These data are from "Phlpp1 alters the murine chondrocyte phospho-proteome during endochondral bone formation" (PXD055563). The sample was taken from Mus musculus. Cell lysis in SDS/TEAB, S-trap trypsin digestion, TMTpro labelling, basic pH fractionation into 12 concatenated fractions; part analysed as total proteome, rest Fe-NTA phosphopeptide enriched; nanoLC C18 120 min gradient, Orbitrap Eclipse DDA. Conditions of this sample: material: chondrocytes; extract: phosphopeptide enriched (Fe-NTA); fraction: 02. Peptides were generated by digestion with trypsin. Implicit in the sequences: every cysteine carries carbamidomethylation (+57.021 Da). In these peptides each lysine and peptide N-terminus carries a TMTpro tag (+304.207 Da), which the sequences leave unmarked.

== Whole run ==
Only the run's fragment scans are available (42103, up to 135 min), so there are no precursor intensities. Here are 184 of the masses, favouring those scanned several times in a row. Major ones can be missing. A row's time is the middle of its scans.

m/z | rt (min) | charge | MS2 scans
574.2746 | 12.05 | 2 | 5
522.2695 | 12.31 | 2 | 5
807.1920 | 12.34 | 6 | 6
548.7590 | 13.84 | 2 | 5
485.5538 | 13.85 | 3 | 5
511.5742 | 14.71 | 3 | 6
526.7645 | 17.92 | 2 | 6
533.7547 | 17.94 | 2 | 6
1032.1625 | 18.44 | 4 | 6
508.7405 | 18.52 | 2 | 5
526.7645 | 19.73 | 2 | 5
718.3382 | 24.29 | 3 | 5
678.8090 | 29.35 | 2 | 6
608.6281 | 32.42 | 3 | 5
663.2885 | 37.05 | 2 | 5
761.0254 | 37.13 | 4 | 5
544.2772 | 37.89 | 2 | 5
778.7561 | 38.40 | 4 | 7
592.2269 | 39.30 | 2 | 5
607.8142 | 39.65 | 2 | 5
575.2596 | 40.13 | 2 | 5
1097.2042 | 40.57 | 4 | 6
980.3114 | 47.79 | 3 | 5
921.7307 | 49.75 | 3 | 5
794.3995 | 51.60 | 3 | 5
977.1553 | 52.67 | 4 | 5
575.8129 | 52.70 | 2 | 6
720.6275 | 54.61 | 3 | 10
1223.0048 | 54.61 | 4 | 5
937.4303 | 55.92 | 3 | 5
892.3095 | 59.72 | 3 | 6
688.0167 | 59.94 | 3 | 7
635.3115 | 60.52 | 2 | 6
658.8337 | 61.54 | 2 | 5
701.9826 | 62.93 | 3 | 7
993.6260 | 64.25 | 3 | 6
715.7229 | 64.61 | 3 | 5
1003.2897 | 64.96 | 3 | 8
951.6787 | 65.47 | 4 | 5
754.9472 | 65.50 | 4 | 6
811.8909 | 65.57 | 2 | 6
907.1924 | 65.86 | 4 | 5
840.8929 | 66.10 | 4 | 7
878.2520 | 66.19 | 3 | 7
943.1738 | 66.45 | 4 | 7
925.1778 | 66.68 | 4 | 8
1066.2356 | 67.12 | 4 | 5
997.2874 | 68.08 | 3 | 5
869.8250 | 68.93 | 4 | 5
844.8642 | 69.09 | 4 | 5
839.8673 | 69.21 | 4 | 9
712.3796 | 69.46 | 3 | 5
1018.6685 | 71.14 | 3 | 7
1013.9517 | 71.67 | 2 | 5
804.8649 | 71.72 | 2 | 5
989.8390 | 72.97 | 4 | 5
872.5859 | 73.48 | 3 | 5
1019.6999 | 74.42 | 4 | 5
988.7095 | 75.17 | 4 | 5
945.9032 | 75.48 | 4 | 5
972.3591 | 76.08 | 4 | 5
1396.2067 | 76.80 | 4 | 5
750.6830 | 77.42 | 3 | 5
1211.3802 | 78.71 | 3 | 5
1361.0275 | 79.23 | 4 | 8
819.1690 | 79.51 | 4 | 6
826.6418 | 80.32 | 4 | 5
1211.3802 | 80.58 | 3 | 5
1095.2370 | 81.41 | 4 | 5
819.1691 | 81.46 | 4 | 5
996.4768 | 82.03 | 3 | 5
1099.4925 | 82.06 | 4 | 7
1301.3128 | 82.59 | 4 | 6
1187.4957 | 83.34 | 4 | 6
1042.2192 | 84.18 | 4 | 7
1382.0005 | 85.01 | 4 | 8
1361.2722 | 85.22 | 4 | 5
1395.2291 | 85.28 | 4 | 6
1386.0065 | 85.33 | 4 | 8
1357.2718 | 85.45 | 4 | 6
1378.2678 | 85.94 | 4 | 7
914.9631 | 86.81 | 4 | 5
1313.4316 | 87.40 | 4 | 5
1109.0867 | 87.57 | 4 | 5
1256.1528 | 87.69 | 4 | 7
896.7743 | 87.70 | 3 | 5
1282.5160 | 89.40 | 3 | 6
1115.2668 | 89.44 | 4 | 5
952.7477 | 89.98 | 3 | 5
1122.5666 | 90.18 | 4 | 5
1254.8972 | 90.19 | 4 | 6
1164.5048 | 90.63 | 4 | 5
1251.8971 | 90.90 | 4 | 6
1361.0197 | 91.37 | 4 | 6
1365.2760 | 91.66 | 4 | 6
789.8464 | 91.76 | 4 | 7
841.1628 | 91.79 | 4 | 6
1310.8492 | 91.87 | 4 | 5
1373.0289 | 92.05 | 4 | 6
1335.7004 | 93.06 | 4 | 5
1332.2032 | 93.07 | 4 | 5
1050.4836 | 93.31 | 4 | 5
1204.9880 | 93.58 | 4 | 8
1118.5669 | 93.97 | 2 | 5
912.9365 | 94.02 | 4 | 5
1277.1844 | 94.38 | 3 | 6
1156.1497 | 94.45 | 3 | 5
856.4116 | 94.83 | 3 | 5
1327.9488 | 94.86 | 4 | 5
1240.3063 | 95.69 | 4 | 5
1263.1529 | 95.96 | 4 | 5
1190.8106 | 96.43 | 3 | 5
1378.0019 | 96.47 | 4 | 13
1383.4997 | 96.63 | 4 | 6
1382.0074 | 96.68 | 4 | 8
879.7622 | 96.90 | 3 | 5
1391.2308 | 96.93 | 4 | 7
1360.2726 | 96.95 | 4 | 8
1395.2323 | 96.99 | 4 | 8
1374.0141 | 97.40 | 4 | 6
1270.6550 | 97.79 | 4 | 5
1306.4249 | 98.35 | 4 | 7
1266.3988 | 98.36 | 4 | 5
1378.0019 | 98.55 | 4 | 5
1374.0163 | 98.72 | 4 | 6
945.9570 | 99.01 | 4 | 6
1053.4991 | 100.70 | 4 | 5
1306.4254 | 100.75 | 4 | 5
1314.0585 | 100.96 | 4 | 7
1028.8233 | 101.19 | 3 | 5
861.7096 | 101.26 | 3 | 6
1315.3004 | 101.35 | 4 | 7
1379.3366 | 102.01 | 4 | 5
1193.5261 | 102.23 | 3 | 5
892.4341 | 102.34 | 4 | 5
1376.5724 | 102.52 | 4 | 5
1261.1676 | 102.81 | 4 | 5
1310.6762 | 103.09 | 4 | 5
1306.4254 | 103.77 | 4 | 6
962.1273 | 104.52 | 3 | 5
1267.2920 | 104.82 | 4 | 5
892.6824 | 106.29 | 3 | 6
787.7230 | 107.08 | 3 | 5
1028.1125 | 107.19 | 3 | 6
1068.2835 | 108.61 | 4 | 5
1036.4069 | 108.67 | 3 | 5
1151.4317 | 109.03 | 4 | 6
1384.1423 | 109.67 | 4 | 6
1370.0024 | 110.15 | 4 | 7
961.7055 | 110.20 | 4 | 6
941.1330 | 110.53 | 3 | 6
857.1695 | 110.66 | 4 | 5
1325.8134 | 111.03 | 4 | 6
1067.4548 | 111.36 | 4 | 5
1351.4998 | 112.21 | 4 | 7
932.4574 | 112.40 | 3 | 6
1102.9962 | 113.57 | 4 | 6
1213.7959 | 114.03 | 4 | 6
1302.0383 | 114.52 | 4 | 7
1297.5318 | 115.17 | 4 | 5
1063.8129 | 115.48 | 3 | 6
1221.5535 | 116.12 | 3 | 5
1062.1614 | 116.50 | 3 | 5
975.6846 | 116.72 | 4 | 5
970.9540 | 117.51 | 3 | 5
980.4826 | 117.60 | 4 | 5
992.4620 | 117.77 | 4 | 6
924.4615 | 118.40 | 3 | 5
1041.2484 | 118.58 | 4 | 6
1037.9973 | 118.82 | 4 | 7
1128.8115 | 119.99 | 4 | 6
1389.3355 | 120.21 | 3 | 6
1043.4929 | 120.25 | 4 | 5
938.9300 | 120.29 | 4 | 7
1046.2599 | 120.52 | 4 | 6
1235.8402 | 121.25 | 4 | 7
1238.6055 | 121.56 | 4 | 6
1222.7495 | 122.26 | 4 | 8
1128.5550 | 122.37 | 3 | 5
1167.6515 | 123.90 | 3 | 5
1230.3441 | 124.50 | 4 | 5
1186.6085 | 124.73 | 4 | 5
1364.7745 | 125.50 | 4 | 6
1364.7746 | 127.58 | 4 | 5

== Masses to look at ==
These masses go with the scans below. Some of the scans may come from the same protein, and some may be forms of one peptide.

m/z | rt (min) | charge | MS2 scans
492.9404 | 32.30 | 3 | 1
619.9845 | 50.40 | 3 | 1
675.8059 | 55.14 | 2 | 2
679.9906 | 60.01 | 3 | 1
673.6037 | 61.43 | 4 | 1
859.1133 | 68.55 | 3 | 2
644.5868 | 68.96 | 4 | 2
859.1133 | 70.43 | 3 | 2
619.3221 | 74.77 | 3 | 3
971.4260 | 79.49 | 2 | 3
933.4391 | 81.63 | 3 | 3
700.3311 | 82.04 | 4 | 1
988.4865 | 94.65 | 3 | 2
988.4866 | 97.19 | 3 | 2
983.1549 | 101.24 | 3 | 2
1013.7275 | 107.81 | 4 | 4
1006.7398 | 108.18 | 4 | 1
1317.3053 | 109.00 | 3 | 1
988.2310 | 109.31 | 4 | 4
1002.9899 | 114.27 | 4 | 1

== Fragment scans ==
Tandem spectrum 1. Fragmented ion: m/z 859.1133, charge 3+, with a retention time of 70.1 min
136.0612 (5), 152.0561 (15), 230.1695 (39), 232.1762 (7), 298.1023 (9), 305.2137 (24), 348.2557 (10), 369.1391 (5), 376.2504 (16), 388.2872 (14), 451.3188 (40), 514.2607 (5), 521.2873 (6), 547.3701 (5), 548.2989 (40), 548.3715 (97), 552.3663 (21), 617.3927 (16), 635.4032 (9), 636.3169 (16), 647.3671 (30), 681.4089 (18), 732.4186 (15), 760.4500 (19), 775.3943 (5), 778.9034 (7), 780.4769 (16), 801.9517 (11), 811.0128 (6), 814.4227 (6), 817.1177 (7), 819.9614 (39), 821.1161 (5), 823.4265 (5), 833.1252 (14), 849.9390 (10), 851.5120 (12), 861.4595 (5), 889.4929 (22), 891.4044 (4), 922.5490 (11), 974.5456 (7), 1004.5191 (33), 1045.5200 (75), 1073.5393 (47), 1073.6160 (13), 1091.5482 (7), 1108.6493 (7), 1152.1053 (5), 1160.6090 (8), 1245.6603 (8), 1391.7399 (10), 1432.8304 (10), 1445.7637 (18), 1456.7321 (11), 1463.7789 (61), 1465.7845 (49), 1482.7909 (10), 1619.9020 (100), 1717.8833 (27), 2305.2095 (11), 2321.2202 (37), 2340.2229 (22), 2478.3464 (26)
Assigned peaks:
451.3188	y1 +K
552.3663	y2 +T
681.4089	y3 +E
780.4769	y4 +V
851.5120	y5 +A
922.5490	y6 +A
1108.6493	y8 +SV
1432.8304	y11 +PQV
521.2873	b2 +SE
636.3169	b3 +D
775.3943	b4-17
1045.5200	b7-98
1456.7321	b11-98
305.2137	tag ion
Top hit: SEDRPSS(ph)PQVSVAAVETK
Est. probability: 80%
Other possibilities: SEDRPS(ph)SPQVSVAAVETK (15%)
Too few site-determining ions to place the modification firmly.
Protein: TP53-binding protein 1 (Tp53bp1, P70399)

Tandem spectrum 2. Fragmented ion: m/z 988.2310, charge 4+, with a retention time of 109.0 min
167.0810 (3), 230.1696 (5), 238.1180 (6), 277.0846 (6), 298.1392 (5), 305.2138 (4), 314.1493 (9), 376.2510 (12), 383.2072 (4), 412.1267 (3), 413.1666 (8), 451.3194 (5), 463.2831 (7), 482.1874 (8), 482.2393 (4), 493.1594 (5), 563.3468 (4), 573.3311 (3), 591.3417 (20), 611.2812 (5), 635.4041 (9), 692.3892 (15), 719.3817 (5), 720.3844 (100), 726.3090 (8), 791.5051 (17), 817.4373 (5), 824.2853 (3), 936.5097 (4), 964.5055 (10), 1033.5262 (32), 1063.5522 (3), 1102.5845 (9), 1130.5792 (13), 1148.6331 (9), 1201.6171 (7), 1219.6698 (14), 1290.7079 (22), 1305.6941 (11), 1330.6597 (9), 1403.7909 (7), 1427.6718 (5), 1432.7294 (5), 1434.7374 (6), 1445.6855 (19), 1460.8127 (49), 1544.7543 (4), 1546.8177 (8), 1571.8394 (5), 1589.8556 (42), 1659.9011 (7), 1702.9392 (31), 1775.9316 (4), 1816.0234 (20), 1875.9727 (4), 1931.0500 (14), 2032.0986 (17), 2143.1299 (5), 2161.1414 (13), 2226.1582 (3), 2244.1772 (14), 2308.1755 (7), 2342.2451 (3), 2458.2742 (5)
Assigned peaks:
451.3194	y1 +K
635.4041	y3 +PS
791.5051	y4 +R
1148.6331	y7 +NQD
1219.6698	y8 +A
1290.7079	y9 +A
1403.7909	y10 +L
1460.8127	y11 +G
1589.8556	y12 +E
1702.9392	y13 +L
1816.0234	y14 +L
1931.0500	y15 +D
2032.0986	y16 +T
2161.1414	y17 +E
2308.1755	y18 +M(ox)
376.2510	b1 +A
463.2831	b2 +S
591.3417	b3 +Q
720.3844	b4 +E
817.4373	b5 +P
964.5055	b6 +F
1571.8394	y12-18
2143.1299	y17-18
2244.1772	y18-64
2458.2742	y20-64
573.3311	b3-18
1033.5262	b7-98
1130.5792	b8-98
1201.6171	b9-98
1330.6597	b10-98
1445.6855	b11-98
1544.7543	b12-98
563.3468	a3
692.3892	a4
936.5097	a6
277.0846	int M(ox)E
298.1392	int PAE
412.1267	int PFS(ph)
413.1666	int PAED
493.1594	int M(ox)ETD
305.2138	tag ion
Top hit: ASQEPFS(ph)PAEDVM(ox)ETDLLEGLAANQDRPSK
Est. probability: 99%
Protein: TP53-binding protein 1 (Tp53bp1, P70399)

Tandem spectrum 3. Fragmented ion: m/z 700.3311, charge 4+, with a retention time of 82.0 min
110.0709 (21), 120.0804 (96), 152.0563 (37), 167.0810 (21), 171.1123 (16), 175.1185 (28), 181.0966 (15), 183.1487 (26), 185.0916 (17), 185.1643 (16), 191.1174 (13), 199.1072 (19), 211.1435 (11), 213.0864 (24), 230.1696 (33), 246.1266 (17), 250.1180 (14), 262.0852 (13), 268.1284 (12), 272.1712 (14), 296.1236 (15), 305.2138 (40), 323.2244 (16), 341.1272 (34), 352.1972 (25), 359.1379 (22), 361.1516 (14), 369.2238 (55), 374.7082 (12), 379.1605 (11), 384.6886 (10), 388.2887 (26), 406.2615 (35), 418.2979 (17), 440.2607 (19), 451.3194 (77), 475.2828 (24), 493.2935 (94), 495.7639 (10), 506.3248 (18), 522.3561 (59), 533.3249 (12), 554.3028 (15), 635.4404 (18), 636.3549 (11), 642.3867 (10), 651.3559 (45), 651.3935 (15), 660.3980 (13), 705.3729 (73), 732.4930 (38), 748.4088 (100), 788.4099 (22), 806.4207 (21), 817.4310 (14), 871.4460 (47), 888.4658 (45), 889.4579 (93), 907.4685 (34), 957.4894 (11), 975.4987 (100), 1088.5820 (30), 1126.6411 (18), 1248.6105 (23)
Assigned peaks:
175.1185	y1 +R
272.1712	y2 +P
369.2238	y3 +P
440.2607	y4 +A
554.3028	y5 +N
651.3559	y6 +P
748.4088	y7 +P
374.7082	y7^2
406.2615	b1 +T
493.2935	b2 +S
705.3729	b4 +PD
806.4207	b5 +T
907.4685	b6 +T
352.1972	y3-17
817.4310	y8-98
888.4658	y9-98
975.4987	y10-98
1088.5820	y11-98
1248.6105	y12-98
475.2828	b2-18
788.4099	b5-18
889.4579	b6-18
167.0810	int SP-18
171.1123	int PT-28
181.0966	int PT-18
185.0916	int SP
199.1072	int PT
213.0864	int PD
262.0852	int TC
341.1272	int PTC-18
359.1379	int PTC
361.1516	int CLS
120.0804	immonium F
305.2138	tag ion
Top hit: TSPDTTFAEPTCLSAS(ph)PPNAPPR
Est. probability: 99%
Protein: Rho GTPase-activating protein 10 (Arhgap10, Q6Y5D8)

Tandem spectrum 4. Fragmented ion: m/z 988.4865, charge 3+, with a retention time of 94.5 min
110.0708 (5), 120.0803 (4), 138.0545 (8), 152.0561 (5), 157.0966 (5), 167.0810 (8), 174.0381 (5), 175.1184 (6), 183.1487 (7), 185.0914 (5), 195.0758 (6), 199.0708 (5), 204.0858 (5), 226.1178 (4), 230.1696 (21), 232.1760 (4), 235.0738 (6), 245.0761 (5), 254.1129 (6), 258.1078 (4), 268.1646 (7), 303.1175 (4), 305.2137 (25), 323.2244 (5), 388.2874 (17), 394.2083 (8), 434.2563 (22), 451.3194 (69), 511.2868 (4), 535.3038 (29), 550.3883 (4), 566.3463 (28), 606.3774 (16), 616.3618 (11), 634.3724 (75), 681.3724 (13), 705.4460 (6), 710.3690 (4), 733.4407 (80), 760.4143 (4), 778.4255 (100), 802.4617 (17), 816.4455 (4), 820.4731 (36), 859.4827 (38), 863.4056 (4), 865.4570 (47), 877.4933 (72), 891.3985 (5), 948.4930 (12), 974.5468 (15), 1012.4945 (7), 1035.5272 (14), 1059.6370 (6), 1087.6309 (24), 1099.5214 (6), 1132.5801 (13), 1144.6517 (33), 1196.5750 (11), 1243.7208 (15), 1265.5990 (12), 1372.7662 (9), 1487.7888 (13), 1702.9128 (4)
Assigned peaks:
451.3194	y1 +K
566.3463	y2 +D
681.3724	y3 +D
778.4255	y4 +P
865.4570	y5 +S
1012.4945	y6 +M(ox)
1099.5214	y7 +S
1196.5750	y8 +P
1265.5990	y21^2
434.2563	b1 +E
535.3038	b2 +T
634.3724	b3 +V
733.4407	b4 +V
820.4731	b5 +S
877.4933	b6 +G
974.5468	b7 +P
1087.6309	b8 +L
1144.6517	b9 +G
1243.7208	b10 +V
1372.7662	b11 +E
1487.7888	b12 +D
760.4143	y4-18
948.4930	y6-64
1035.5272	y7-64
1132.5801	y8-64
616.3618	b3-18
802.4617	b5-18
859.4827	b6-18
606.3774	a3
705.4460	a4
1059.6370	a8
157.0966	int GV
167.0810	int PS-18
185.0914	int PS
235.0738	int SM(ox)
245.0761	int ED
268.1646	int GPL
305.2137	tag ion
Top hit: ETVVSGPLGVEDIS(ph)PSM(ox)SPDDK
Est. probability: 99%
Protein: TP53-binding protein 1 (Tp53bp1, P70399)

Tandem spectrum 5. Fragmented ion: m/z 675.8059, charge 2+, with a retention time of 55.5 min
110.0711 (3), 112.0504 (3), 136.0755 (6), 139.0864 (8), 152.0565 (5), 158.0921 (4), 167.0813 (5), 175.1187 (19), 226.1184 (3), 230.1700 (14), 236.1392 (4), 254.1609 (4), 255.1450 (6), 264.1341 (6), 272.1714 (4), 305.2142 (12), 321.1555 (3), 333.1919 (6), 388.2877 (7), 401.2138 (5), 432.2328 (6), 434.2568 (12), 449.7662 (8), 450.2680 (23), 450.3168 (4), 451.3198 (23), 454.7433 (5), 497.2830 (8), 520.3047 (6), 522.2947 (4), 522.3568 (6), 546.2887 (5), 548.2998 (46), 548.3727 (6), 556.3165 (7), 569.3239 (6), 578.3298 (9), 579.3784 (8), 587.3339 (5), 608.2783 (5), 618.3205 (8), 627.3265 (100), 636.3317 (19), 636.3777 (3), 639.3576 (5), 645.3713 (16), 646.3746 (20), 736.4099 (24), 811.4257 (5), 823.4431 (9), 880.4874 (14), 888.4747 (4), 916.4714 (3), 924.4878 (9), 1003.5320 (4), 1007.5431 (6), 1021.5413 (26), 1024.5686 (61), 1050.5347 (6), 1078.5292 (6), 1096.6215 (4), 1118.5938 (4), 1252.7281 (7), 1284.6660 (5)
Assigned peaks: none made
Top hit: none found

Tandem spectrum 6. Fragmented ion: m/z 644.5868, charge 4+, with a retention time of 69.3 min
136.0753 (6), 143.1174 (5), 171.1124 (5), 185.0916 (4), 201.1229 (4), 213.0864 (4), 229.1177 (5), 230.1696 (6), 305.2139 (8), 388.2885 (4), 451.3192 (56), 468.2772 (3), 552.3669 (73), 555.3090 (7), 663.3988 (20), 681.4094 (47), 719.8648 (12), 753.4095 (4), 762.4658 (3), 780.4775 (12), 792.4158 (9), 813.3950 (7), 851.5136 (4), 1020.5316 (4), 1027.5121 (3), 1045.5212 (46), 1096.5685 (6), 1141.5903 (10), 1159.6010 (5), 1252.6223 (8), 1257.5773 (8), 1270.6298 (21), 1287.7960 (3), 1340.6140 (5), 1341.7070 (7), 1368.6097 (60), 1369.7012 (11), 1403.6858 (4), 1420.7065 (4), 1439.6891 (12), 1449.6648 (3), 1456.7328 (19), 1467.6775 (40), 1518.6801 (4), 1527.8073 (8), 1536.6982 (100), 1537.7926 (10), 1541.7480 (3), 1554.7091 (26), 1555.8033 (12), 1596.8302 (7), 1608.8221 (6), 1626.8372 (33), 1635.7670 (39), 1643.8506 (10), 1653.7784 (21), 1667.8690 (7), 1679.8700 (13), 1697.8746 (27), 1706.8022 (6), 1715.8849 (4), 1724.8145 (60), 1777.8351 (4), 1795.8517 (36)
Assigned peaks:
451.3192	y1 +K
552.3669	y2 +T
681.4094	y3 +E
780.4775	y4 +V
851.5136	y5 +A
792.4158	b4
1368.6097	b9
1467.6775	b10 +V
1554.7091	b11 +S
1653.7784	b12 +V
1724.8145	b13 +A
1795.8517	b14 +A
663.3988	y3-18
762.4658	y4-18
1045.5212	b7-98
1270.6298	b9-98
1369.7012	b10-98
1449.6648	b10-18
1456.7328	b11-98
1536.6982	b11-18
1555.8033	b12-98
1635.7670	b12-18
1626.8372	b13-98
1706.8022	b13-18
1697.8746	b14-98
1777.8351	b14-18
1340.6140	a9
1439.6891	a10
143.1174	int VA-28
171.1124	int VA
185.0916	int PS
201.1229	int VE-28
229.1177	int VE
305.2139	tag ion
Top hit: SEDRPSS(ph)PQVSVAAVETK
Est. probability: 75%
Other possibilities: SEDRPS(ph)SPQVSVAAVETK (20%)
Too few site-determining ions to place the modification firmly.
Protein: TP53-binding protein 1 (Tp53bp1, P70399)

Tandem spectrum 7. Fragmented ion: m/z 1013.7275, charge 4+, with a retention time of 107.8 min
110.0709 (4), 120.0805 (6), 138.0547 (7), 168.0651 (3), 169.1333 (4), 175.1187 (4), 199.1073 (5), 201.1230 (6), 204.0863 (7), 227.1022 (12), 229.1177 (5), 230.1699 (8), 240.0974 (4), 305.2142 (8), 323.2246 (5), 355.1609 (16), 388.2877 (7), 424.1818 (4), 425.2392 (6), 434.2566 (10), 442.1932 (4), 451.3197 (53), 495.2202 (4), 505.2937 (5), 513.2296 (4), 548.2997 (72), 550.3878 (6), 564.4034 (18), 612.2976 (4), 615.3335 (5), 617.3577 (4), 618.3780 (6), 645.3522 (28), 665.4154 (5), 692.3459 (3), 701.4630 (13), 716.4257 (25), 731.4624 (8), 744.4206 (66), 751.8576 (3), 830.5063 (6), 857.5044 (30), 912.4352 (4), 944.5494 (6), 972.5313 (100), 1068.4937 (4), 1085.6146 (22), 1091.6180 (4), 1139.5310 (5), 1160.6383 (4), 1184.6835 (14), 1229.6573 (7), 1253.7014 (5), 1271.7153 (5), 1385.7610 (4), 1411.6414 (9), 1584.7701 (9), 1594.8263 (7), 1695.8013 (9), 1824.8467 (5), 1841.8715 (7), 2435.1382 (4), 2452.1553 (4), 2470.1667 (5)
Assigned peaks:
451.3197	y1 +K
564.4034	y2 +L
701.4630	y3 +H
830.5063	y4 +E
944.5494	y5 +N
1091.6180	y6 +F
434.2566	b1 +E
548.2997	b2 +N
645.3522	b3 +P
744.4206	b4 +V
857.5044	b5 +L
972.5313	b6 +D
1085.6146	b7 +I
1184.6835	b8 +V
1271.7153	b9 +S
1385.7610	b10 +N
1160.6383	y7-98
1253.7014	b9-18
1594.8263	b12-17
617.3577	a3
716.4257	a4
199.1073	int PE-28
201.1230	int LD-28
227.1022	int PE
229.1177	int LD
355.1609	int PEQ
425.2392	int PVLD
442.1932	int PEQS
513.2296	int PEQSA
612.2976	int PEQSAV
110.0709	immonium H
120.0805	immonium F
305.2142	tag ion
Top hit: ENPVLDIVSNPEQSAVEQGDS(ph)NSS(ph)FNEHLK
Est. probability: 30%
Other possibilities: ENPVLDIVSNPEQSAVEQGDSNS(ph)S(ph)FNEHLK (30%); ENPVLDIVSNPEQS(ph)AVEQGDSNSS(ph)FNEHLK (25%); ENPVLDIVSNPEQS(ph)AVEQGDS(ph)NSSFNEHLK (10%)
Too few site-determining ions to place the modification firmly.
Protein: TP53-binding protein 1 (Tp53bp1, P70399)

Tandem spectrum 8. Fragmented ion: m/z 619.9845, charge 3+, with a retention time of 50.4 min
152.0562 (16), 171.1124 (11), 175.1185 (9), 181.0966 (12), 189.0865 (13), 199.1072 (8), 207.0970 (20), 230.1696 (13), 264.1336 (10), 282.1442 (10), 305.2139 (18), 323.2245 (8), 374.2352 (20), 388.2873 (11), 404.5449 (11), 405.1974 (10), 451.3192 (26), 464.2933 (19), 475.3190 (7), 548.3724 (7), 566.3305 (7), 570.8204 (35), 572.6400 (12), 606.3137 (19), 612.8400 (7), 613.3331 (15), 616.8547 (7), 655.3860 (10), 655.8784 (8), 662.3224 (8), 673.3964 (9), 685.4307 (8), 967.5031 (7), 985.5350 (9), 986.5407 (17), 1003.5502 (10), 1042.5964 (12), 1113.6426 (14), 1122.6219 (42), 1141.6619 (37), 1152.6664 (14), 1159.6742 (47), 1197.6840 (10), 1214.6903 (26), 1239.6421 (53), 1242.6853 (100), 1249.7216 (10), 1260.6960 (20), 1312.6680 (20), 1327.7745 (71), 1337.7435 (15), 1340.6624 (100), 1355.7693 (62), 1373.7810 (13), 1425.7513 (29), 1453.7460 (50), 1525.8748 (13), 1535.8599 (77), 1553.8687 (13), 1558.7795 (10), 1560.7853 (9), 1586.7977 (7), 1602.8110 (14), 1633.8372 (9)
Assigned peaks:
207.0970	y2 +TS
405.1974	y4 +PT
606.3137	b7^2
1340.6624	b8 +E
1453.7460	b9 +L
189.0865	y2-18
464.2933	b5-98^2
1113.6426	b7-98
1242.6853	b8-98
662.3224	b8-17^2
1355.7693	b9-98
1553.8687	b11-98
1633.8372	b11-18
1312.6680	a8
1425.7513	a9
305.2139	tag ion
Top hit: RLRQS(ph)GEELPTTS
Est. probability: 90%
Protein: Sperm-associated antigen 7 (Spag7, Q7TNE3)

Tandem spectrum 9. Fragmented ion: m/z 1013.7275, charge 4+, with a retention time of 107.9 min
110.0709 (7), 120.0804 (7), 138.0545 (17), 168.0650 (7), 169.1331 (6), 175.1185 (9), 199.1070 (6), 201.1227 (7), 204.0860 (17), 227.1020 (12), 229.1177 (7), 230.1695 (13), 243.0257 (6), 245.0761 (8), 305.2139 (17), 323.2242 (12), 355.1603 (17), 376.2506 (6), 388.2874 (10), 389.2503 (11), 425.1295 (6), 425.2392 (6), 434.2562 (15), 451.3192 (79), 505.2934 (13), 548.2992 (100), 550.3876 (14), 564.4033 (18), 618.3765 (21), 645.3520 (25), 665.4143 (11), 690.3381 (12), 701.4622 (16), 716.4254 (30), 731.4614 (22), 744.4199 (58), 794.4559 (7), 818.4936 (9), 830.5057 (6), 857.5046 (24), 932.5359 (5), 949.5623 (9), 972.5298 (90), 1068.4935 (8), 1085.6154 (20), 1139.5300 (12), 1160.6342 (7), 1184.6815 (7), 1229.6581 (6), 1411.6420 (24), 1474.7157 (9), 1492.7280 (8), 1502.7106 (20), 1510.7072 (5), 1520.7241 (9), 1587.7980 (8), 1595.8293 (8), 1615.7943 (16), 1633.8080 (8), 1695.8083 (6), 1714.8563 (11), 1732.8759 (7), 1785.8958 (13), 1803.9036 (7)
Assigned peaks:
451.3192	y1 +K
564.4033	y2 +L
701.4622	y3 +H
830.5057	y4 +E
434.2562	b1 +E
548.2992	b2 +N
645.3520	b3 +P
744.4199	b4 +V
857.5046	b5 +L
972.5298	b6 +D
1085.6154	b7 +I
1184.6815	b8 +V
1160.6342	y7-98
716.4254	a4
199.1070	int PE-28
201.1227	int LD-28
227.1020	int PE
229.1177	int LD
355.1603	int PEQ
425.2392	int PVLD
110.0709	immonium H
120.0804	immonium F
305.2139	tag ion
Top hit: ENPVLDIVSNPEQSAVEQGDSNS(ph)S(ph)FNEHLK
Est. probability: 25%
Other possibilities: ENPVLDIVSNPEQSAVEQGDS(ph)NSS(ph)FNEHLK (20%); ENPVLDIVSNPEQS(ph)AVEQGDSNSS(ph)FNEHLK (10%); ENPVLDIVS(ph)NPEQSAVEQGDSNSS(ph)FNEHLK (10%); something unlisted (35%)
Too few site-determining ions to place the modification firmly.
Protein: TP53-binding protein 1 (Tp53bp1, P70399), if the peptide is right

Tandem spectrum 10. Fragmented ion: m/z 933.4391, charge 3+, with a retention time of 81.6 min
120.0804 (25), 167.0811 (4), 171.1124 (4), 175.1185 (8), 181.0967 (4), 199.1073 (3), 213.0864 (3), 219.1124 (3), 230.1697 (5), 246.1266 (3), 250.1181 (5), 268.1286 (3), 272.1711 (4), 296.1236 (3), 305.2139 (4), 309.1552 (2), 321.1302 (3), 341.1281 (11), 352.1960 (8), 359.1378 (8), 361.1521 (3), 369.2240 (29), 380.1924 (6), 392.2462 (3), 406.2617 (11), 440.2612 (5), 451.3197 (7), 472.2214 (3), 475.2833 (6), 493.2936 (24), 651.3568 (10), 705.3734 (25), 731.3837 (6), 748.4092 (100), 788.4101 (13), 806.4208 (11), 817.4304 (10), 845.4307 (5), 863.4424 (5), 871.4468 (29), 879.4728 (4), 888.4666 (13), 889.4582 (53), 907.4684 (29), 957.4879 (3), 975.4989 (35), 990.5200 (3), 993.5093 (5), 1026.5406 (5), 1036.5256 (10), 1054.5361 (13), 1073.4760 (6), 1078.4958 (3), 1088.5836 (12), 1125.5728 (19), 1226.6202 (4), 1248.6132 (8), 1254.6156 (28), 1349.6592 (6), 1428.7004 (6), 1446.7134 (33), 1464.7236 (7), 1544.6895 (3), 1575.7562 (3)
Same neutral mass as scan 3, in a different charge state and at about the same time. The peaks in common include scan 3's b5, b6, y1, y2, y3, y4, y6 and y7.
Assigned peaks:
175.1185	y1 +R
272.1711	y2 +P
369.2240	y3 +P
440.2612	y4 +A
651.3568	y6 +PN
748.4092	y7 +P
1073.4760	y10 +SAS(ph)
1544.6895	y14
406.2617	b1 +T
493.2936	b2 +S
705.3734	b4 +PD
806.4208	b5 +T
907.4684	b6 +T
1054.5361	b7 +F
1125.5728	b8 +A
1254.6156	b9 +E
352.1960	y3-17
731.3837	y7-17
817.4304	y8-98
888.4666	y9-98
975.4989	y10-98
1088.5836	y11-98
1248.6132	y12-98
1349.6592	y13-98
1446.7134	y14-98
1575.7562	y15-98
475.2833	b2-18
788.4101	b5-18
889.4582	b6-18
1036.5256	b7-18
879.4728	a6
1026.5406	a7
1226.6202	a9
171.1124	int PT-28
181.0967	int PT-18
199.1073	int PT
213.0864	int PD
219.1124	int FA
309.1552	int PPN
341.1281	int PTC-18
359.1378	int PTC
361.1521	int CLS
380.1924	int PPNA
472.2214	int PTCL
120.0804	immonium F
305.2139	tag ion
Top hit: TSPDTTFAEPTCLSAS(ph)PPNAPPR
Est. probability: 99%
Protein: Rho GTPase-activating protein 10 (Arhgap10, Q6Y5D8)

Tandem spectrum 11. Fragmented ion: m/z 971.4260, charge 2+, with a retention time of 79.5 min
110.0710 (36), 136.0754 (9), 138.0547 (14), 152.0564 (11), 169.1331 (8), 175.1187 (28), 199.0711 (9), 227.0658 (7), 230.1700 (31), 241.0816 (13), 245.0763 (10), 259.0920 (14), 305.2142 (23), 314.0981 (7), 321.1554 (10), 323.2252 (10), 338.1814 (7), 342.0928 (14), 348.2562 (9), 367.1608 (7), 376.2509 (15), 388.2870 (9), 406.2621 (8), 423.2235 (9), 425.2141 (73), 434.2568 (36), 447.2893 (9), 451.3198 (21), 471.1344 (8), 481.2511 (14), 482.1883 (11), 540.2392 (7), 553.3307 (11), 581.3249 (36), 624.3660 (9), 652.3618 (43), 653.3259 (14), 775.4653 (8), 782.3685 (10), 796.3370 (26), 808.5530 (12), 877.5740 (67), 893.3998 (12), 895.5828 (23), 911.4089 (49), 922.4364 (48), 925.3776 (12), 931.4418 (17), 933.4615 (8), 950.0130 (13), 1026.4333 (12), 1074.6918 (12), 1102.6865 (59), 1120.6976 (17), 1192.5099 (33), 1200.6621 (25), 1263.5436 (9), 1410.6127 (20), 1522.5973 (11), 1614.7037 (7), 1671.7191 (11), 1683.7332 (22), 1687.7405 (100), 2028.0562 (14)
Assigned peaks:
175.1187	y1 +R
338.1814	y2 +Y
425.2141	y3 +S
540.2392	y4 +D
653.3259	y5 +L
782.3685	y6 +E
911.4089	y7 +E
1026.4333	y8 +D
434.2568	b1 +E
581.3249	b2 +F
652.3618	b3 +A
321.1554	y2-17
893.3998	y7-18
1192.5099	y10-98
1263.5436	y11-98
1410.6127	y12-98
933.4615	b6-98
406.2621	a1
553.3307	a2
624.3660	a3
922.4364	p-98^2
136.0754	immonium Y
305.2142	tag ion
Top hit: EFAPS(ph)DEELDSYR
Est. probability: 99%
Protein: Sperm-associated antigen 7 (Spag7, Q7TNE3)

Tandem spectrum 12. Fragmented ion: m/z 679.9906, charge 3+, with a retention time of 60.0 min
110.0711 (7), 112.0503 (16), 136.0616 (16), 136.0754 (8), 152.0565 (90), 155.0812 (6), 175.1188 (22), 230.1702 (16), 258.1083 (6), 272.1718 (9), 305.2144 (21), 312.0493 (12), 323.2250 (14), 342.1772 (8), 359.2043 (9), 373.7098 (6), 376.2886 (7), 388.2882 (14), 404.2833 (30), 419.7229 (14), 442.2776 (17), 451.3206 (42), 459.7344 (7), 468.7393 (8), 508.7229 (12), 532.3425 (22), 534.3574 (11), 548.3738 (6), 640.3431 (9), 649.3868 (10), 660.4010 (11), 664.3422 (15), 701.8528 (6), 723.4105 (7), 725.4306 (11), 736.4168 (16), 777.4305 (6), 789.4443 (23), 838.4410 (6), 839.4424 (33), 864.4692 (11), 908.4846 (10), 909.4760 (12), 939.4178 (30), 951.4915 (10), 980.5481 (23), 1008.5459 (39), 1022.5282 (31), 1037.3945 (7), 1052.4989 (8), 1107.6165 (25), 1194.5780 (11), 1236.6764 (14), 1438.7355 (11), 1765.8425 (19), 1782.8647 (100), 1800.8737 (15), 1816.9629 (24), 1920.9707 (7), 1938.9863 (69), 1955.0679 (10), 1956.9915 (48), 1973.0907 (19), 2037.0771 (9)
Assigned peaks:
175.1188	y1 +R
359.2043	y3 +PS
664.3422	y6 +GTF
777.4305	y7 +L
951.4915	y9 +SS
1022.5282	y10 +A
1194.5780	y12 +GD
508.7229	b6^2
342.1772	y3-17
373.7098	b4-98^2
459.7344	b6-98^2
305.2144	tag ion
Top hit: TRS(ph)DGDASSLGTFPSR
Est. probability: 50%
Other possibilities: T(ph)RSDGDASSLGTFPSR (40%)
Too few site-determining ions to place the modification firmly.
Protein: ArfGAP with GTPase domain, ankyrin repeat and PH domain 3 (Agap3, A0A0G2JDW1)
Further peaks fit a co-eluting peptide: RFDDAVVQSDM(ox)K [z=3] - y1 451.3206, b3 723.4105, b4 838.4410, b5 909.4760, b6 1008.5459, b7 1107.6165

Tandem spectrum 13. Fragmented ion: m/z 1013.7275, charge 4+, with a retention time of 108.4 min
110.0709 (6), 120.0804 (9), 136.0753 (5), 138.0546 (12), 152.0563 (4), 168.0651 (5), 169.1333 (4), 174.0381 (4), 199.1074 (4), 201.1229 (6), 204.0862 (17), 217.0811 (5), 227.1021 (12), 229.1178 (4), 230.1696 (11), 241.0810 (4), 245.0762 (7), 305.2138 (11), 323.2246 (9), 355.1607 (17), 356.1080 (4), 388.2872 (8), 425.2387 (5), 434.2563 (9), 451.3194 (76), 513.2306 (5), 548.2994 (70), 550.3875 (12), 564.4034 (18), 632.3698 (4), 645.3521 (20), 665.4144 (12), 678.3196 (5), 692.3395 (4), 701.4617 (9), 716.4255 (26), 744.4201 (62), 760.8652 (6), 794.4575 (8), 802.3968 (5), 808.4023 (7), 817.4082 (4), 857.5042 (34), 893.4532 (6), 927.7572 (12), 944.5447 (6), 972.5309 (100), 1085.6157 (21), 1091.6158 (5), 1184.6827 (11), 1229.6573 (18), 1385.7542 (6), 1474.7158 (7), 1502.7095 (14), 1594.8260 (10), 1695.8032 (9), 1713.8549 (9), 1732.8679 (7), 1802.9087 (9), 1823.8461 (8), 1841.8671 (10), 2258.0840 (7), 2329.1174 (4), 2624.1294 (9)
Assigned peaks:
451.3194	y1 +K
564.4034	y2 +L
701.4617	y3 +H
944.5447	y5 +NE
1091.6158	y6 +F
434.2563	b1 +E
548.2994	b2 +N
645.3521	b3 +P
744.4201	b4 +V
857.5042	b5 +L
972.5309	b6 +D
1085.6157	b7 +I
1184.6827	b8 +V
1385.7542	b10 +SN
1594.8260	b12-17
716.4255	a4
199.1074	int PE-28
201.1229	int LD-28
227.1021	int PE
229.1178	int LD
355.1607	int PEQ
425.2387	int PVLD
110.0709	immonium H
120.0804	immonium F
305.2138	tag ion
Top hit: ENPVLDIVSNPEQS(ph)AVEQGDS(ph)NSSFNEHLK
Est. probability: 20%
Other possibilities: ENPVLDIVSNPEQSAVEQGDSNS(ph)S(ph)FNEHLK (15%); ENPVLDIVSNPEQSAVEQGDS(ph)NSS(ph)FNEHLK (15%); ENPVLDIVSNPEQSAVEQGDS(ph)NS(ph)SFNEHLK (15%); something unlisted (35%)
Too few site-determining ions to place the modification firmly.
Protein: TP53-binding protein 1 (Tp53bp1, P70399), if the peptide is right

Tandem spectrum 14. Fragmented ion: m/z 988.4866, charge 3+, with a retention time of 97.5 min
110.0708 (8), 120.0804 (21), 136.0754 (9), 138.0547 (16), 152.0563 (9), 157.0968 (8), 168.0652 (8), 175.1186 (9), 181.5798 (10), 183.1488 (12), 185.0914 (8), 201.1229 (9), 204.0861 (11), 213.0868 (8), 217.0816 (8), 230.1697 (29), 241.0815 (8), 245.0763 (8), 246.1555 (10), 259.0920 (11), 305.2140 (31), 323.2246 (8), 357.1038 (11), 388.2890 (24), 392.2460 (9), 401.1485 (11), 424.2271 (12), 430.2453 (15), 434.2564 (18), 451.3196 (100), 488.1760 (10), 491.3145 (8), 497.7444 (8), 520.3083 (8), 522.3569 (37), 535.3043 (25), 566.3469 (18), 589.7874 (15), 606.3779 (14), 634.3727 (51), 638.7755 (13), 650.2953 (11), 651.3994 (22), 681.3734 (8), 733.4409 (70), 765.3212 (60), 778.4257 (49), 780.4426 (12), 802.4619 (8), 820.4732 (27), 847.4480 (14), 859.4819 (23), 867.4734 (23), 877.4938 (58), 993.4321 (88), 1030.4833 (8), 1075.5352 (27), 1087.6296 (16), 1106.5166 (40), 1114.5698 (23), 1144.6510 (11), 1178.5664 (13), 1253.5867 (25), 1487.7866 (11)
The same precursor as scan 4, but 3 min later. A modification may sit on another residue here, which would move the fragments between the two sites. The peaks in common include that scan's b6, b8, b9, b12, y1, y2, y3 and y4.
Assigned peaks:
451.3196	y1 +K
566.3469	y2 +D
681.3734	y3 +D
778.4257	y4 +P
638.7755	y8^2
434.2564	b1 +E
535.3043	b2 +T
634.3727	b3 +V
733.4409	b4 +V
820.4732	b5 +S
877.4938	b6 +G
1087.6296	b8 +PL
1144.6510	b9 +G
1487.7866	b12 +VED
847.4480	y5-98
424.2271	y5-98^2
497.7444	y6-98^2
1178.5664	y8-98
589.7874	y8-98^2
802.4619	b5-18
859.4819	b6-18
606.3779	a3
157.0968	int GV
185.0914	int SP
201.1229	int TV
213.0868	int PD
217.0816	int ED-28
245.0763	int ED
305.2140	tag ion
Top hit: ETVVSGPLGVEDISPSM(ox)S(ph)PDDK
Est. probability: 99%
Protein: TP53-binding protein 1 (Tp53bp1, P70399)

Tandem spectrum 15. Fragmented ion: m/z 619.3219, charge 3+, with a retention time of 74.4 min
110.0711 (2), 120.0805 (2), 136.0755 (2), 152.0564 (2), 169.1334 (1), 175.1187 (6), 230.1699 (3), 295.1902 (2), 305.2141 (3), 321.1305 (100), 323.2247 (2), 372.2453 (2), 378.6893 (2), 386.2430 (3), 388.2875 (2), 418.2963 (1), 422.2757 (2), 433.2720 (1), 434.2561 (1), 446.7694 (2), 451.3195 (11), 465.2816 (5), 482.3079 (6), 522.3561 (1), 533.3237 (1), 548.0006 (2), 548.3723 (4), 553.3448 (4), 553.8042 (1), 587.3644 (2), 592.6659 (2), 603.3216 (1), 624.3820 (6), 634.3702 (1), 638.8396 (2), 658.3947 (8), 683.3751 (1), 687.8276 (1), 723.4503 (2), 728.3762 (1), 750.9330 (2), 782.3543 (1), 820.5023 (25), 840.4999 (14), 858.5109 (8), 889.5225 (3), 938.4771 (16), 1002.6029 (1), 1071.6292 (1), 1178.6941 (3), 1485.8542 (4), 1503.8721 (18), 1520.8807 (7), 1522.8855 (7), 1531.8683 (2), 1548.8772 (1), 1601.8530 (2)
Assigned peaks:
175.1187	y1 +R
482.3079	y4 +PPL
553.3448	y5 +A
624.3820	y6 +A
723.4503	y7 +V
820.5023	y8 +P
433.2720	b1 +Q
295.1902	b2^2 +R
378.6893	b3^2 +S(ph)
687.8276	b9^2
465.2816	y4-17
889.5225	y9-98
1002.6029	y10-98
658.3947	b3-98
386.2430	b4-98^2
938.4771	b5-98
603.3216	b8-98^2
638.8396	b9-98^2
728.3762	a3
305.2141	tag ion
Top hit: QRS(ph)LS(ph)PVAAPPLR
Est. probability: 99%
Protein: Putative RNA-binding protein 15B (Rbm15b, Q6PHZ5)

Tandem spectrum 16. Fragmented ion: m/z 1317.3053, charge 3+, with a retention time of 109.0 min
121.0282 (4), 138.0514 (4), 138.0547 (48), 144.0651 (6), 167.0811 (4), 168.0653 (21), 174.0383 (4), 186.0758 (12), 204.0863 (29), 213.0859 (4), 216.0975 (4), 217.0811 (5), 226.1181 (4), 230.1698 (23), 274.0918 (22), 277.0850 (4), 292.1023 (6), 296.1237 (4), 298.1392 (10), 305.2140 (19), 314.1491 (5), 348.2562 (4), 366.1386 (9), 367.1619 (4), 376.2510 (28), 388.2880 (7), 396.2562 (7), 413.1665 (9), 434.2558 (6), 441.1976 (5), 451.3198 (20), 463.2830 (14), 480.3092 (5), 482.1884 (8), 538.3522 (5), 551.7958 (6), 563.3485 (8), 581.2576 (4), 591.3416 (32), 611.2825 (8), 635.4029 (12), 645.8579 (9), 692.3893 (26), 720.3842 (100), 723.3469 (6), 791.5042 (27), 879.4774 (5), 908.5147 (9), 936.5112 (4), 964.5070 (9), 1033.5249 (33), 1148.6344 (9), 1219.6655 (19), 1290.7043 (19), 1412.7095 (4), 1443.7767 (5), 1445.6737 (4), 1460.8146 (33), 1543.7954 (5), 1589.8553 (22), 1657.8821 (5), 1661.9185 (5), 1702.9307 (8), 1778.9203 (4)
The same neutral mass as scan 2, at another charge and at about the same time. Shared peaks include that scan's y3, y4, y7, y8, y9, y11, y12 and y13.
Assigned peaks:
451.3198	y1 +K
538.3522	y2 +S
635.4029	y3 +P
791.5042	y4 +R
396.2562	y4^2
1148.6344	y7 +NQD
1219.6655	y8 +A
1290.7043	y9 +A
645.8579	y9^2
1460.8146	y11 +GL
1589.8553	y12 +E
1702.9307	y13 +L
908.5147	y14^2 +L
376.2510	b1 +A
463.2830	b2 +S
591.3416	b3 +Q
720.3842	b4 +E
964.5070	b6 +PF
1443.7767	y11-17
1033.5249	b7-98
1445.6737	b11-98
348.2562	a1
563.3485	a3
692.3893	a4
936.5112	a6
216.0975	int SQ
217.0811	int TD
277.0850	int M(ox)E
298.1392	int PAE
413.1665	int PAED
305.2140	tag ion
Top hit: ASQEPFS(ph)PAEDVM(ox)ETDLLEGLAANQDRPSK
Est. probability: 99%
Protein: TP53-binding protein 1 (Tp53bp1, P70399)

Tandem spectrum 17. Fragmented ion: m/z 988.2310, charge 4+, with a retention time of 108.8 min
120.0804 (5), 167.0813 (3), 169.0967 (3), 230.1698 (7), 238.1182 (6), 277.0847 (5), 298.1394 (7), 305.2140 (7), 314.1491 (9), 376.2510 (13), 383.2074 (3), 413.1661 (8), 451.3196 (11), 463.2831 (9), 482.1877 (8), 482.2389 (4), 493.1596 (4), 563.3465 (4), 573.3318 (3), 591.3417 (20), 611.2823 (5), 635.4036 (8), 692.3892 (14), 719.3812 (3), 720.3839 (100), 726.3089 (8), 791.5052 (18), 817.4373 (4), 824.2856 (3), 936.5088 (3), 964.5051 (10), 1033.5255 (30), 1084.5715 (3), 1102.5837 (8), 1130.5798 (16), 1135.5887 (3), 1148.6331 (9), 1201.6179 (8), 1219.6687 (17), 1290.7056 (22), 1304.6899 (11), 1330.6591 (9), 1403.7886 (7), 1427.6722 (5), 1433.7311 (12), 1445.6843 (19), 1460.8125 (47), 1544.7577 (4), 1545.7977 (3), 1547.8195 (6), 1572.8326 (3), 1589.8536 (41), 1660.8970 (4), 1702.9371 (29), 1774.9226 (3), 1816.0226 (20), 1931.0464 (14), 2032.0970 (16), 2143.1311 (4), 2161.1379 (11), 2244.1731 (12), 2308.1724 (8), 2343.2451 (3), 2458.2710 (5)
The same precursor as scan 2 and at about the same time. The peaks in common include that scan's y11, y12, y13, y14, y15, y16, y17 and y18.
Assigned peaks:
451.3196	y1 +K
635.4036	y3 +PS
791.5052	y4 +R
1148.6331	y7 +NQD
1219.6687	y8 +A
1290.7056	y9 +A
1403.7886	y10 +L
1460.8125	y11 +G
1589.8536	y12 +E
1702.9371	y13 +L
1816.0226	y14 +L
1931.0464	y15 +D
2032.0970	y16 +T
2161.1379	y17 +E
2308.1724	y18 +M(ox)
376.2510	b1 +A
463.2831	b2 +S
591.3417	b3 +Q
720.3839	b4 +E
817.4373	b5 +P
964.5051	b6 +F
1572.8326	y12-17
2143.1311	y17-18
2244.1731	y18-64
2343.2451	y19-64
2458.2710	y20-64
573.3318	b3-18
1033.5255	b7-98
1130.5798	b8-98
1201.6179	b9-98
1330.6591	b10-98
1445.6843	b11-98
1544.7577	b12-98
563.3465	a3
692.3892	a4
936.5088	a6
169.0967	int PA
277.0847	int M(ox)E
298.1394	int PAE
413.1661	int PAED
493.1596	int M(ox)ETD
120.0804	immonium F
305.2140	tag ion
Top hit: ASQEPFS(ph)PAEDVM(ox)ETDLLEGLAANQDRPSK
Est. probability: 99%
Protein: TP53-binding protein 1 (Tp53bp1, P70399)

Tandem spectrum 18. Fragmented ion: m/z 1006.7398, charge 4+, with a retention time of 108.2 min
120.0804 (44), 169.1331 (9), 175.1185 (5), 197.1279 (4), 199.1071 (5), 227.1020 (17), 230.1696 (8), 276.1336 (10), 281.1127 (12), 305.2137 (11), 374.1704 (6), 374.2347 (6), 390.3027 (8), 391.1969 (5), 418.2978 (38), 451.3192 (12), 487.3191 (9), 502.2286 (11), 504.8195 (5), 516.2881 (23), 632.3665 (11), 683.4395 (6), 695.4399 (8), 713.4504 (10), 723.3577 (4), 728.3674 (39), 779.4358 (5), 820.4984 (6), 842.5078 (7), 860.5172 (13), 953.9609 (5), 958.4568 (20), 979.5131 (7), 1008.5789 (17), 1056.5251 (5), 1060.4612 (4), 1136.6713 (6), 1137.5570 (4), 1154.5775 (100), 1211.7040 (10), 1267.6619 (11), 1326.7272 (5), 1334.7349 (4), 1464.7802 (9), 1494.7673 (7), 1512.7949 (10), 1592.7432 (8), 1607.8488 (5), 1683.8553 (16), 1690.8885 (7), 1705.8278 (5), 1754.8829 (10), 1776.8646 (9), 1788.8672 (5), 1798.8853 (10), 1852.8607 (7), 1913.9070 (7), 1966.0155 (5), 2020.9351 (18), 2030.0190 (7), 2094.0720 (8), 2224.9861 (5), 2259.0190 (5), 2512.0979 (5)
Assigned peaks:
175.1185	y1 +R
516.2881	y4 +INN
728.3674	y6 +PD
958.4568	y8 +TE
1154.5775	y10 +PV
1267.6619	y11 +L
1776.8646	y30^2
723.3577	b10^2
1592.7432	b11 +M(ox)
1705.8278	b12 +L
1852.8607	b13 +M(ox)
1137.5570	y10-17
487.3191	b2-98
683.4395	b4-98
820.4984	b5-98
1008.5789	b7-98
1494.7673	b11-98
1607.8488	b12-98
1754.8829	b13-98
1788.8672	b13-64
2030.0190	b15-98
169.1331	int PV-28
197.1279	int PV
199.1071	int PE-28
227.1020	int PE
276.1336	int FQ
374.1704	int PEF
502.2286	int QPEF
120.0804	immonium F
305.2137	tag ion
Top hit: S(ph)LPVHTSPQNM(ox)LM(ox)FQQPEFQLPVTEPDINNR
Est. probability: 98%
Protein: Protein Smaug homolog 1 (Samd4a, Q8CBY1)

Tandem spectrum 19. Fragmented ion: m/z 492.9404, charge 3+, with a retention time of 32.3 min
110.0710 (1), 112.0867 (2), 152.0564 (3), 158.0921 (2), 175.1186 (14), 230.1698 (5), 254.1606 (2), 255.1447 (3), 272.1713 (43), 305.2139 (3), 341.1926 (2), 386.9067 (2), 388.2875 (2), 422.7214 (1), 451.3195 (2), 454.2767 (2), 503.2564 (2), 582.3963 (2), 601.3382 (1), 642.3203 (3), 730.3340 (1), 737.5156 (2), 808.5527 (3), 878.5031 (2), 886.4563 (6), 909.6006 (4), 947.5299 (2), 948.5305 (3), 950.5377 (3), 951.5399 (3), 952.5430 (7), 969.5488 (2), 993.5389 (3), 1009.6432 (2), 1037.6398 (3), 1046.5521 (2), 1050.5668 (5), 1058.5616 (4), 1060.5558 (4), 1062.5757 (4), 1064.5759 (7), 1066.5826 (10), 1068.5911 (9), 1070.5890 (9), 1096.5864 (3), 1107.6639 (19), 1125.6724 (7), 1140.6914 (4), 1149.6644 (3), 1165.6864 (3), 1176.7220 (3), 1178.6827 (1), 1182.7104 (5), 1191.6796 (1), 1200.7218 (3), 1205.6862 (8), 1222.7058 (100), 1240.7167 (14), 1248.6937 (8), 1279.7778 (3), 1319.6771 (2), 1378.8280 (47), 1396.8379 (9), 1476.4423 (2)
Assigned peaks:
175.1186	y1 +R
272.1713	y2 +P
737.5156	b1 +K
808.5527	b2 +A
909.6006	b3 +T
158.0921	y1-17
254.1606	y2-18
255.1447	y2-17
341.1926	y3-98
642.3203	y6-98
1107.6639	b5-98
112.0867	immonium R-17
305.2139	tag ion
Top hit: KATES(ph)PR
Est. probability: 95%
Protein: TP53-binding protein 1 (Tp53bp1, P70399) (or a close relative)

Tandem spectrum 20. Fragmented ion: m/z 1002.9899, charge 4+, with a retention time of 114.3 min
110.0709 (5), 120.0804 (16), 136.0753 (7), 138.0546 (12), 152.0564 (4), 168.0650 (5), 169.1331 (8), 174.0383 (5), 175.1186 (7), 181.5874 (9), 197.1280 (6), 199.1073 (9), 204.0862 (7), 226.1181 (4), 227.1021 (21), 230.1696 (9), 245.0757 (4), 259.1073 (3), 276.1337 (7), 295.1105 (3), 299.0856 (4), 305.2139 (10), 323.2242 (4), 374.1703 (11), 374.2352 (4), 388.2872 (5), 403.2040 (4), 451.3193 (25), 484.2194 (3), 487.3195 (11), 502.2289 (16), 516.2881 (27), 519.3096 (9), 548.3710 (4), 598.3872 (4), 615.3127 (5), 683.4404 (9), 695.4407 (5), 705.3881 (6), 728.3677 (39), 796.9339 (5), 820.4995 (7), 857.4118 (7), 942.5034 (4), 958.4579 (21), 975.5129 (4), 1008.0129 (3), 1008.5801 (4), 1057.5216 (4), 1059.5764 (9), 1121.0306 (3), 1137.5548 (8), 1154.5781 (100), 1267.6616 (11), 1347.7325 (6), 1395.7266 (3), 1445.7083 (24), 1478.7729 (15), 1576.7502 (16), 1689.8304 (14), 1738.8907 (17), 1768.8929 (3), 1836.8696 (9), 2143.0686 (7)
Assigned peaks:
175.1186	y1 +R
403.2040	y3 +NN
516.2881	y4 +I
728.3677	y6 +PD
857.4118	y7 +E
958.4579	y8 +T
1057.5216	y9 +V
1154.5781	y10 +P
1267.6616	y11 +L
1395.7266	y12 +Q
1768.8929	y15 +PEF
1445.7083	b10
1576.7502	b11 +M
1689.8304	b12 +L
1836.8696	b13 +M(ox)
1137.5548	y10-17
487.3195	b2-98
683.4404	b4-98
820.4995	b5-98
1008.5801	b7-98
1347.7325	b10-98
1478.7729	b11-98
1738.8907	b13-98
169.1331	int PV-28
197.1280	int PV
199.1073	int PE-28
226.1181	int PQ
227.1021	int PE
276.1337	int FQ
295.1105	int M(ox)F
374.1703	int PEF
502.2289	int QPEF
615.3127	int PEFQL
110.0709	immonium H
120.0804	immonium F
305.2139	tag ion
Top hit: S(ph)LPVHTSPQNMLM(ox)FQQPEFQLPVTEPDINNR as its M+1 isotope
Est. probability: 90%
Protein: Protein Smaug homolog 1 (Samd4a, Q8CBY1)

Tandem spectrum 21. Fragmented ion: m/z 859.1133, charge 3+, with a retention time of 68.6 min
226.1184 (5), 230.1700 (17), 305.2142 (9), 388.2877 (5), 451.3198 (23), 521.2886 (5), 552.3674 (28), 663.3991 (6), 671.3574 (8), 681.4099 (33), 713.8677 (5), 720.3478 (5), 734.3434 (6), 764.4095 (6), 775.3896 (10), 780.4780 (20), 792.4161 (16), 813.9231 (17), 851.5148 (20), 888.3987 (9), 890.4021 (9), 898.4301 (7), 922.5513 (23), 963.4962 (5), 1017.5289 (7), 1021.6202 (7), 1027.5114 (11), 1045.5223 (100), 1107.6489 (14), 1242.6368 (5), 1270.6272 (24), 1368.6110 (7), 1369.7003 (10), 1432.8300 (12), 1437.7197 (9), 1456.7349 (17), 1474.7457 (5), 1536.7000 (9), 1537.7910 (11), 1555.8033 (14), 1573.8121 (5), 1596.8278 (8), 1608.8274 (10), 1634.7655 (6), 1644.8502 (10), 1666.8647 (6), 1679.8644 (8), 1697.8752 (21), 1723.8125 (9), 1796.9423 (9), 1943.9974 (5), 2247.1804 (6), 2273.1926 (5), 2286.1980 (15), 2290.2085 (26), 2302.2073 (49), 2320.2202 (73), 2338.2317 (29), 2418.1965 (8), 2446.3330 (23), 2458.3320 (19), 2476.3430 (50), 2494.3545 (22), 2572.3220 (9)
Assigned peaks:
451.3198	y1 +K
552.3674	y2 +T
681.4099	y3 +E
780.4780	y4 +V
851.5148	y5 +A
922.5513	y6 +A
1021.6202	y7 +V
1432.8300	y11
521.2886	b2 +SE
792.4161	b4 +DR
1368.6110	b9
734.3434	b10^2 +V
898.4301	b14^2
663.3991	y3-18
775.3896	b4-17
1045.5223	b7-98
1270.6272	b9-98
1369.7003	b10-98
1456.7349	b11-98
1536.7000	b11-18
1555.8033	b12-98
813.9231	b13-98^2
1697.8752	b14-98
1796.9423	b15-98
963.4962	b16-98^2
226.1184	int PQ
305.2142	tag ion
Top hit: SEDRPSS(ph)PQVSVAAVETK
Est. probability: 85%
Other possibilities: SEDRPS(ph)SPQVSVAAVETK (15%)
Too few site-determining ions to place the modification firmly.
Protein: TP53-binding protein 1 (Tp53bp1, P70399)

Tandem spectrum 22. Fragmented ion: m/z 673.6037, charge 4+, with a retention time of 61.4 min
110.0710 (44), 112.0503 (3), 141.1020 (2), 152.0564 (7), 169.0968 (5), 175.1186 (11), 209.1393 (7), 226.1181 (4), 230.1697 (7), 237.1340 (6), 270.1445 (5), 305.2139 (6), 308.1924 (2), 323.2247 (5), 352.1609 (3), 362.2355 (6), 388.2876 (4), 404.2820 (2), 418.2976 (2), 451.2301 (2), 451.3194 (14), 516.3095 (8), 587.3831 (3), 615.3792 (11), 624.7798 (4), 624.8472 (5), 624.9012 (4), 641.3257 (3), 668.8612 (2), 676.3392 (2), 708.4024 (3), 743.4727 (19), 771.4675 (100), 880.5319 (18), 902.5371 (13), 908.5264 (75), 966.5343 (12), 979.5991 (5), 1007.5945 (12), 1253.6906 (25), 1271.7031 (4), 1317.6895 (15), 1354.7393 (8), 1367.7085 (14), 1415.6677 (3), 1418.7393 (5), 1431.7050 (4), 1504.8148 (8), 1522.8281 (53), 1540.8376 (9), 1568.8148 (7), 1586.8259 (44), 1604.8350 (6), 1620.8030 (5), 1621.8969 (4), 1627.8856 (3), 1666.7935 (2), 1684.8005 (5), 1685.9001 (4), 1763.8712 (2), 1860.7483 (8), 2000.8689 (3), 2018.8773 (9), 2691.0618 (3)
Assigned peaks:
175.1186	y1 +R
966.5343	y5
1415.6677	y9
1684.8005	y12 +PAT
362.2355	b1 +G
516.3095	b3 +PG
615.3792	b4 +V
771.4675	b6 +GV
908.5264	b7 +H
1007.5945	b8 +V
902.5371	y5-64
1317.6895	y9-98
1418.7393	y10-98
1586.8259	y12-98
1620.8030	y12-64
1666.7935	y12-18
1685.9001	y13-98
1627.8856	b15-98
587.3831	a4
743.4727	a6
880.5319	a7
979.5991	a8
141.1020	int PA-28
169.0968	int PA
209.1393	int VH-28
226.1181	int PQ
237.1340	int VH
270.1445	int PAT
110.0710	immonium H
305.2139	tag ion
Top hit: GPGVGVHVPATPQGS(ph)PM(ox)KDR
Est. probability: 99%
Protein: Tubulin-specific chaperone cofactor E-like protein (Tbcel, Q8C5W3)

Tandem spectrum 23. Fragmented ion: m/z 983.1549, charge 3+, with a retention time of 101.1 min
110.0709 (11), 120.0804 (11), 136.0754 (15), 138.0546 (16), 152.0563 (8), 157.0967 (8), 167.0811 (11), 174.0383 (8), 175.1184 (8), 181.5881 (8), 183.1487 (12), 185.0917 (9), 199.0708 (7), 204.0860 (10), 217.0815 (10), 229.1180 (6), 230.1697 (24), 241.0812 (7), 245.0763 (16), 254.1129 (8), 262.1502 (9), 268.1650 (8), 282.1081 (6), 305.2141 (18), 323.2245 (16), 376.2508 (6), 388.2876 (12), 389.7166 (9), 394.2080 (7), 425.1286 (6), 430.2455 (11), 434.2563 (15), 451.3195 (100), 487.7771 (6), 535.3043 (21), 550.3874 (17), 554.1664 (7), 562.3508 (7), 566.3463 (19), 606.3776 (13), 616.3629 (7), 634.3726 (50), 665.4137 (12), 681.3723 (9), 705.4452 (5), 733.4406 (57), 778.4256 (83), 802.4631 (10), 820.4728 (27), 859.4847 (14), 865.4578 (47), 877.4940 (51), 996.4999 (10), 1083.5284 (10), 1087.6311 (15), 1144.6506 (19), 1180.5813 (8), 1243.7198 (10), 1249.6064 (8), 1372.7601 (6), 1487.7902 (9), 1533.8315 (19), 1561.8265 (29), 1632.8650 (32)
Against scan 4, this peptide measures about 15.99 Da lighter. Shared peaks include that scan's b10, b11, b12, y1, y2, y3, y4 and y5. Moved by the same mass: that scan's y6 to 996.4999, y7 to 1083.5284, y8 to 1180.5813.
Assigned peaks:
451.3195	y1 +K
566.3463	y2 +D
681.3723	y3 +D
778.4256	y4 +P
389.7166	y4^2
865.4578	y5 +S
996.4999	y6 +M
1083.5284	y7 +S
1180.5813	y8 +P
434.2563	b1 +E
535.3043	b2 +T
634.3726	b3 +V
733.4406	b4 +V
820.4728	b5 +S
877.4940	b6 +G
1087.6311	b8 +PL
1144.6506	b9 +G
1243.7198	b10 +V
1372.7601	b11 +E
1487.7902	b12 +D
1249.6064	y9-98
616.3629	b3-18
802.4631	b5-18
859.4847	b6-18
606.3776	a3
705.4452	a4
157.0967	int GV
167.0811	int PS-18
185.0917	int PS
217.0815	int ED-28
229.1180	int VE
245.0763	int ED
268.1650	int GPL
305.2141	tag ion
Top hit: ETVVSGPLGVEDIS(ph)PSMSPDDK
Est. probability: 99%
Protein: TP53-binding protein 1 (Tp53bp1, P70399)

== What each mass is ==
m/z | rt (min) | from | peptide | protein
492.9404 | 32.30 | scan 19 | KATES(ph)PR | Tp53bp1 (or a close relative)
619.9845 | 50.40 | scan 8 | RLRQS(ph)GEELPTTS | Spag7
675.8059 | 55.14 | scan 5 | not assigned | -
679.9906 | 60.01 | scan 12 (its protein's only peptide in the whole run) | TRS(ph)DGDASSLGTFPSR (site uncertain) | Agap3 (rests on one peptide)
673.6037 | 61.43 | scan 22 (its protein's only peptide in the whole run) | GPGVGVHVPATPQGS(ph)PM(ox)KDR | Tbcel (rests on one peptide)
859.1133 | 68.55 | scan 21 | SEDRPSS(ph)PQVSVAAVETK (site uncertain) | Tp53bp1
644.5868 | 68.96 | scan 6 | SEDRPSS(ph)PQVSVAAVETK (site uncertain) | Tp53bp1
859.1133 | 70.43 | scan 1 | SEDRPSS(ph)PQVSVAAVETK (site uncertain) | Tp53bp1
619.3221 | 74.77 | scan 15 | QRS(ph)LS(ph)PVAAPPLR | Rbm15b
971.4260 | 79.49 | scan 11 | EFAPS(ph)DEELDSYR | Spag7
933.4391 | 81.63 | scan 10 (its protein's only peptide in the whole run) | TSPDTTFAEPTCLSAS(ph)PPNAPPR | Arhgap10 (rests on one peptide)
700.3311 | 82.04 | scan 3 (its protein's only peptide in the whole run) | TSPDTTFAEPTCLSAS(ph)PPNAPPR | Arhgap10 (rests on one peptide)
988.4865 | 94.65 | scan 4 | ETVVSGPLGVEDIS(ph)PSM(ox)SPDDK | Tp53bp1
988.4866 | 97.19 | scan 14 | ETVVSGPLGVEDISPSM(ox)S(ph)PDDK | Tp53bp1
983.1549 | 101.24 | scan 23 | ETVVSGPLGVEDIS(ph)PSMSPDDK | Tp53bp1
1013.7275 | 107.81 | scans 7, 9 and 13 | ENPVLDIVSNPEQSAVEQGDS(ph)NSS(ph)FNEHLK (site uncertain) | Tp53bp1
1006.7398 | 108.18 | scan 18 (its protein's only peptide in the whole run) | S(ph)LPVHTSPQNM(ox)LM(ox)FQQPEFQLPVTEPDINNR | Samd4a (rests on one peptide)
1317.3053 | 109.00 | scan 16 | ASQEPFS(ph)PAEDVM(ox)ETDLLEGLAANQDRPSK | Tp53bp1
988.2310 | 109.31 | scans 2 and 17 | ASQEPFS(ph)PAEDVM(ox)ETDLLEGLAANQDRPSK | Tp53bp1
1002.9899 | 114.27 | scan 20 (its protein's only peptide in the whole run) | S(ph)LPVHTSPQNMLM(ox)FQQPEFQLPVTEPDINNR as its M+1 isotope | Samd4a (rests on one peptide)

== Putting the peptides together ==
- Scans 1, 2, 4, 6, 7, 14, 16, 17, 19, 21 and 23: 5 peptides of TP53-binding protein 1 (Tp53bp1, P70399). These scans cover residues 60-89, 262-279, 1109-1138, 1410-1431 and 1649-1655 of its 1969 residues. 1 of the peptides could also come from a close relative. Scans 9 and 13 may belong here too.
- Scans 8 and 11: 2 peptides of Sperm-associated antigen 7 (Spag7, Q7TNE3). These scans cover residues 110-122 and 215-227 of its 227 residues.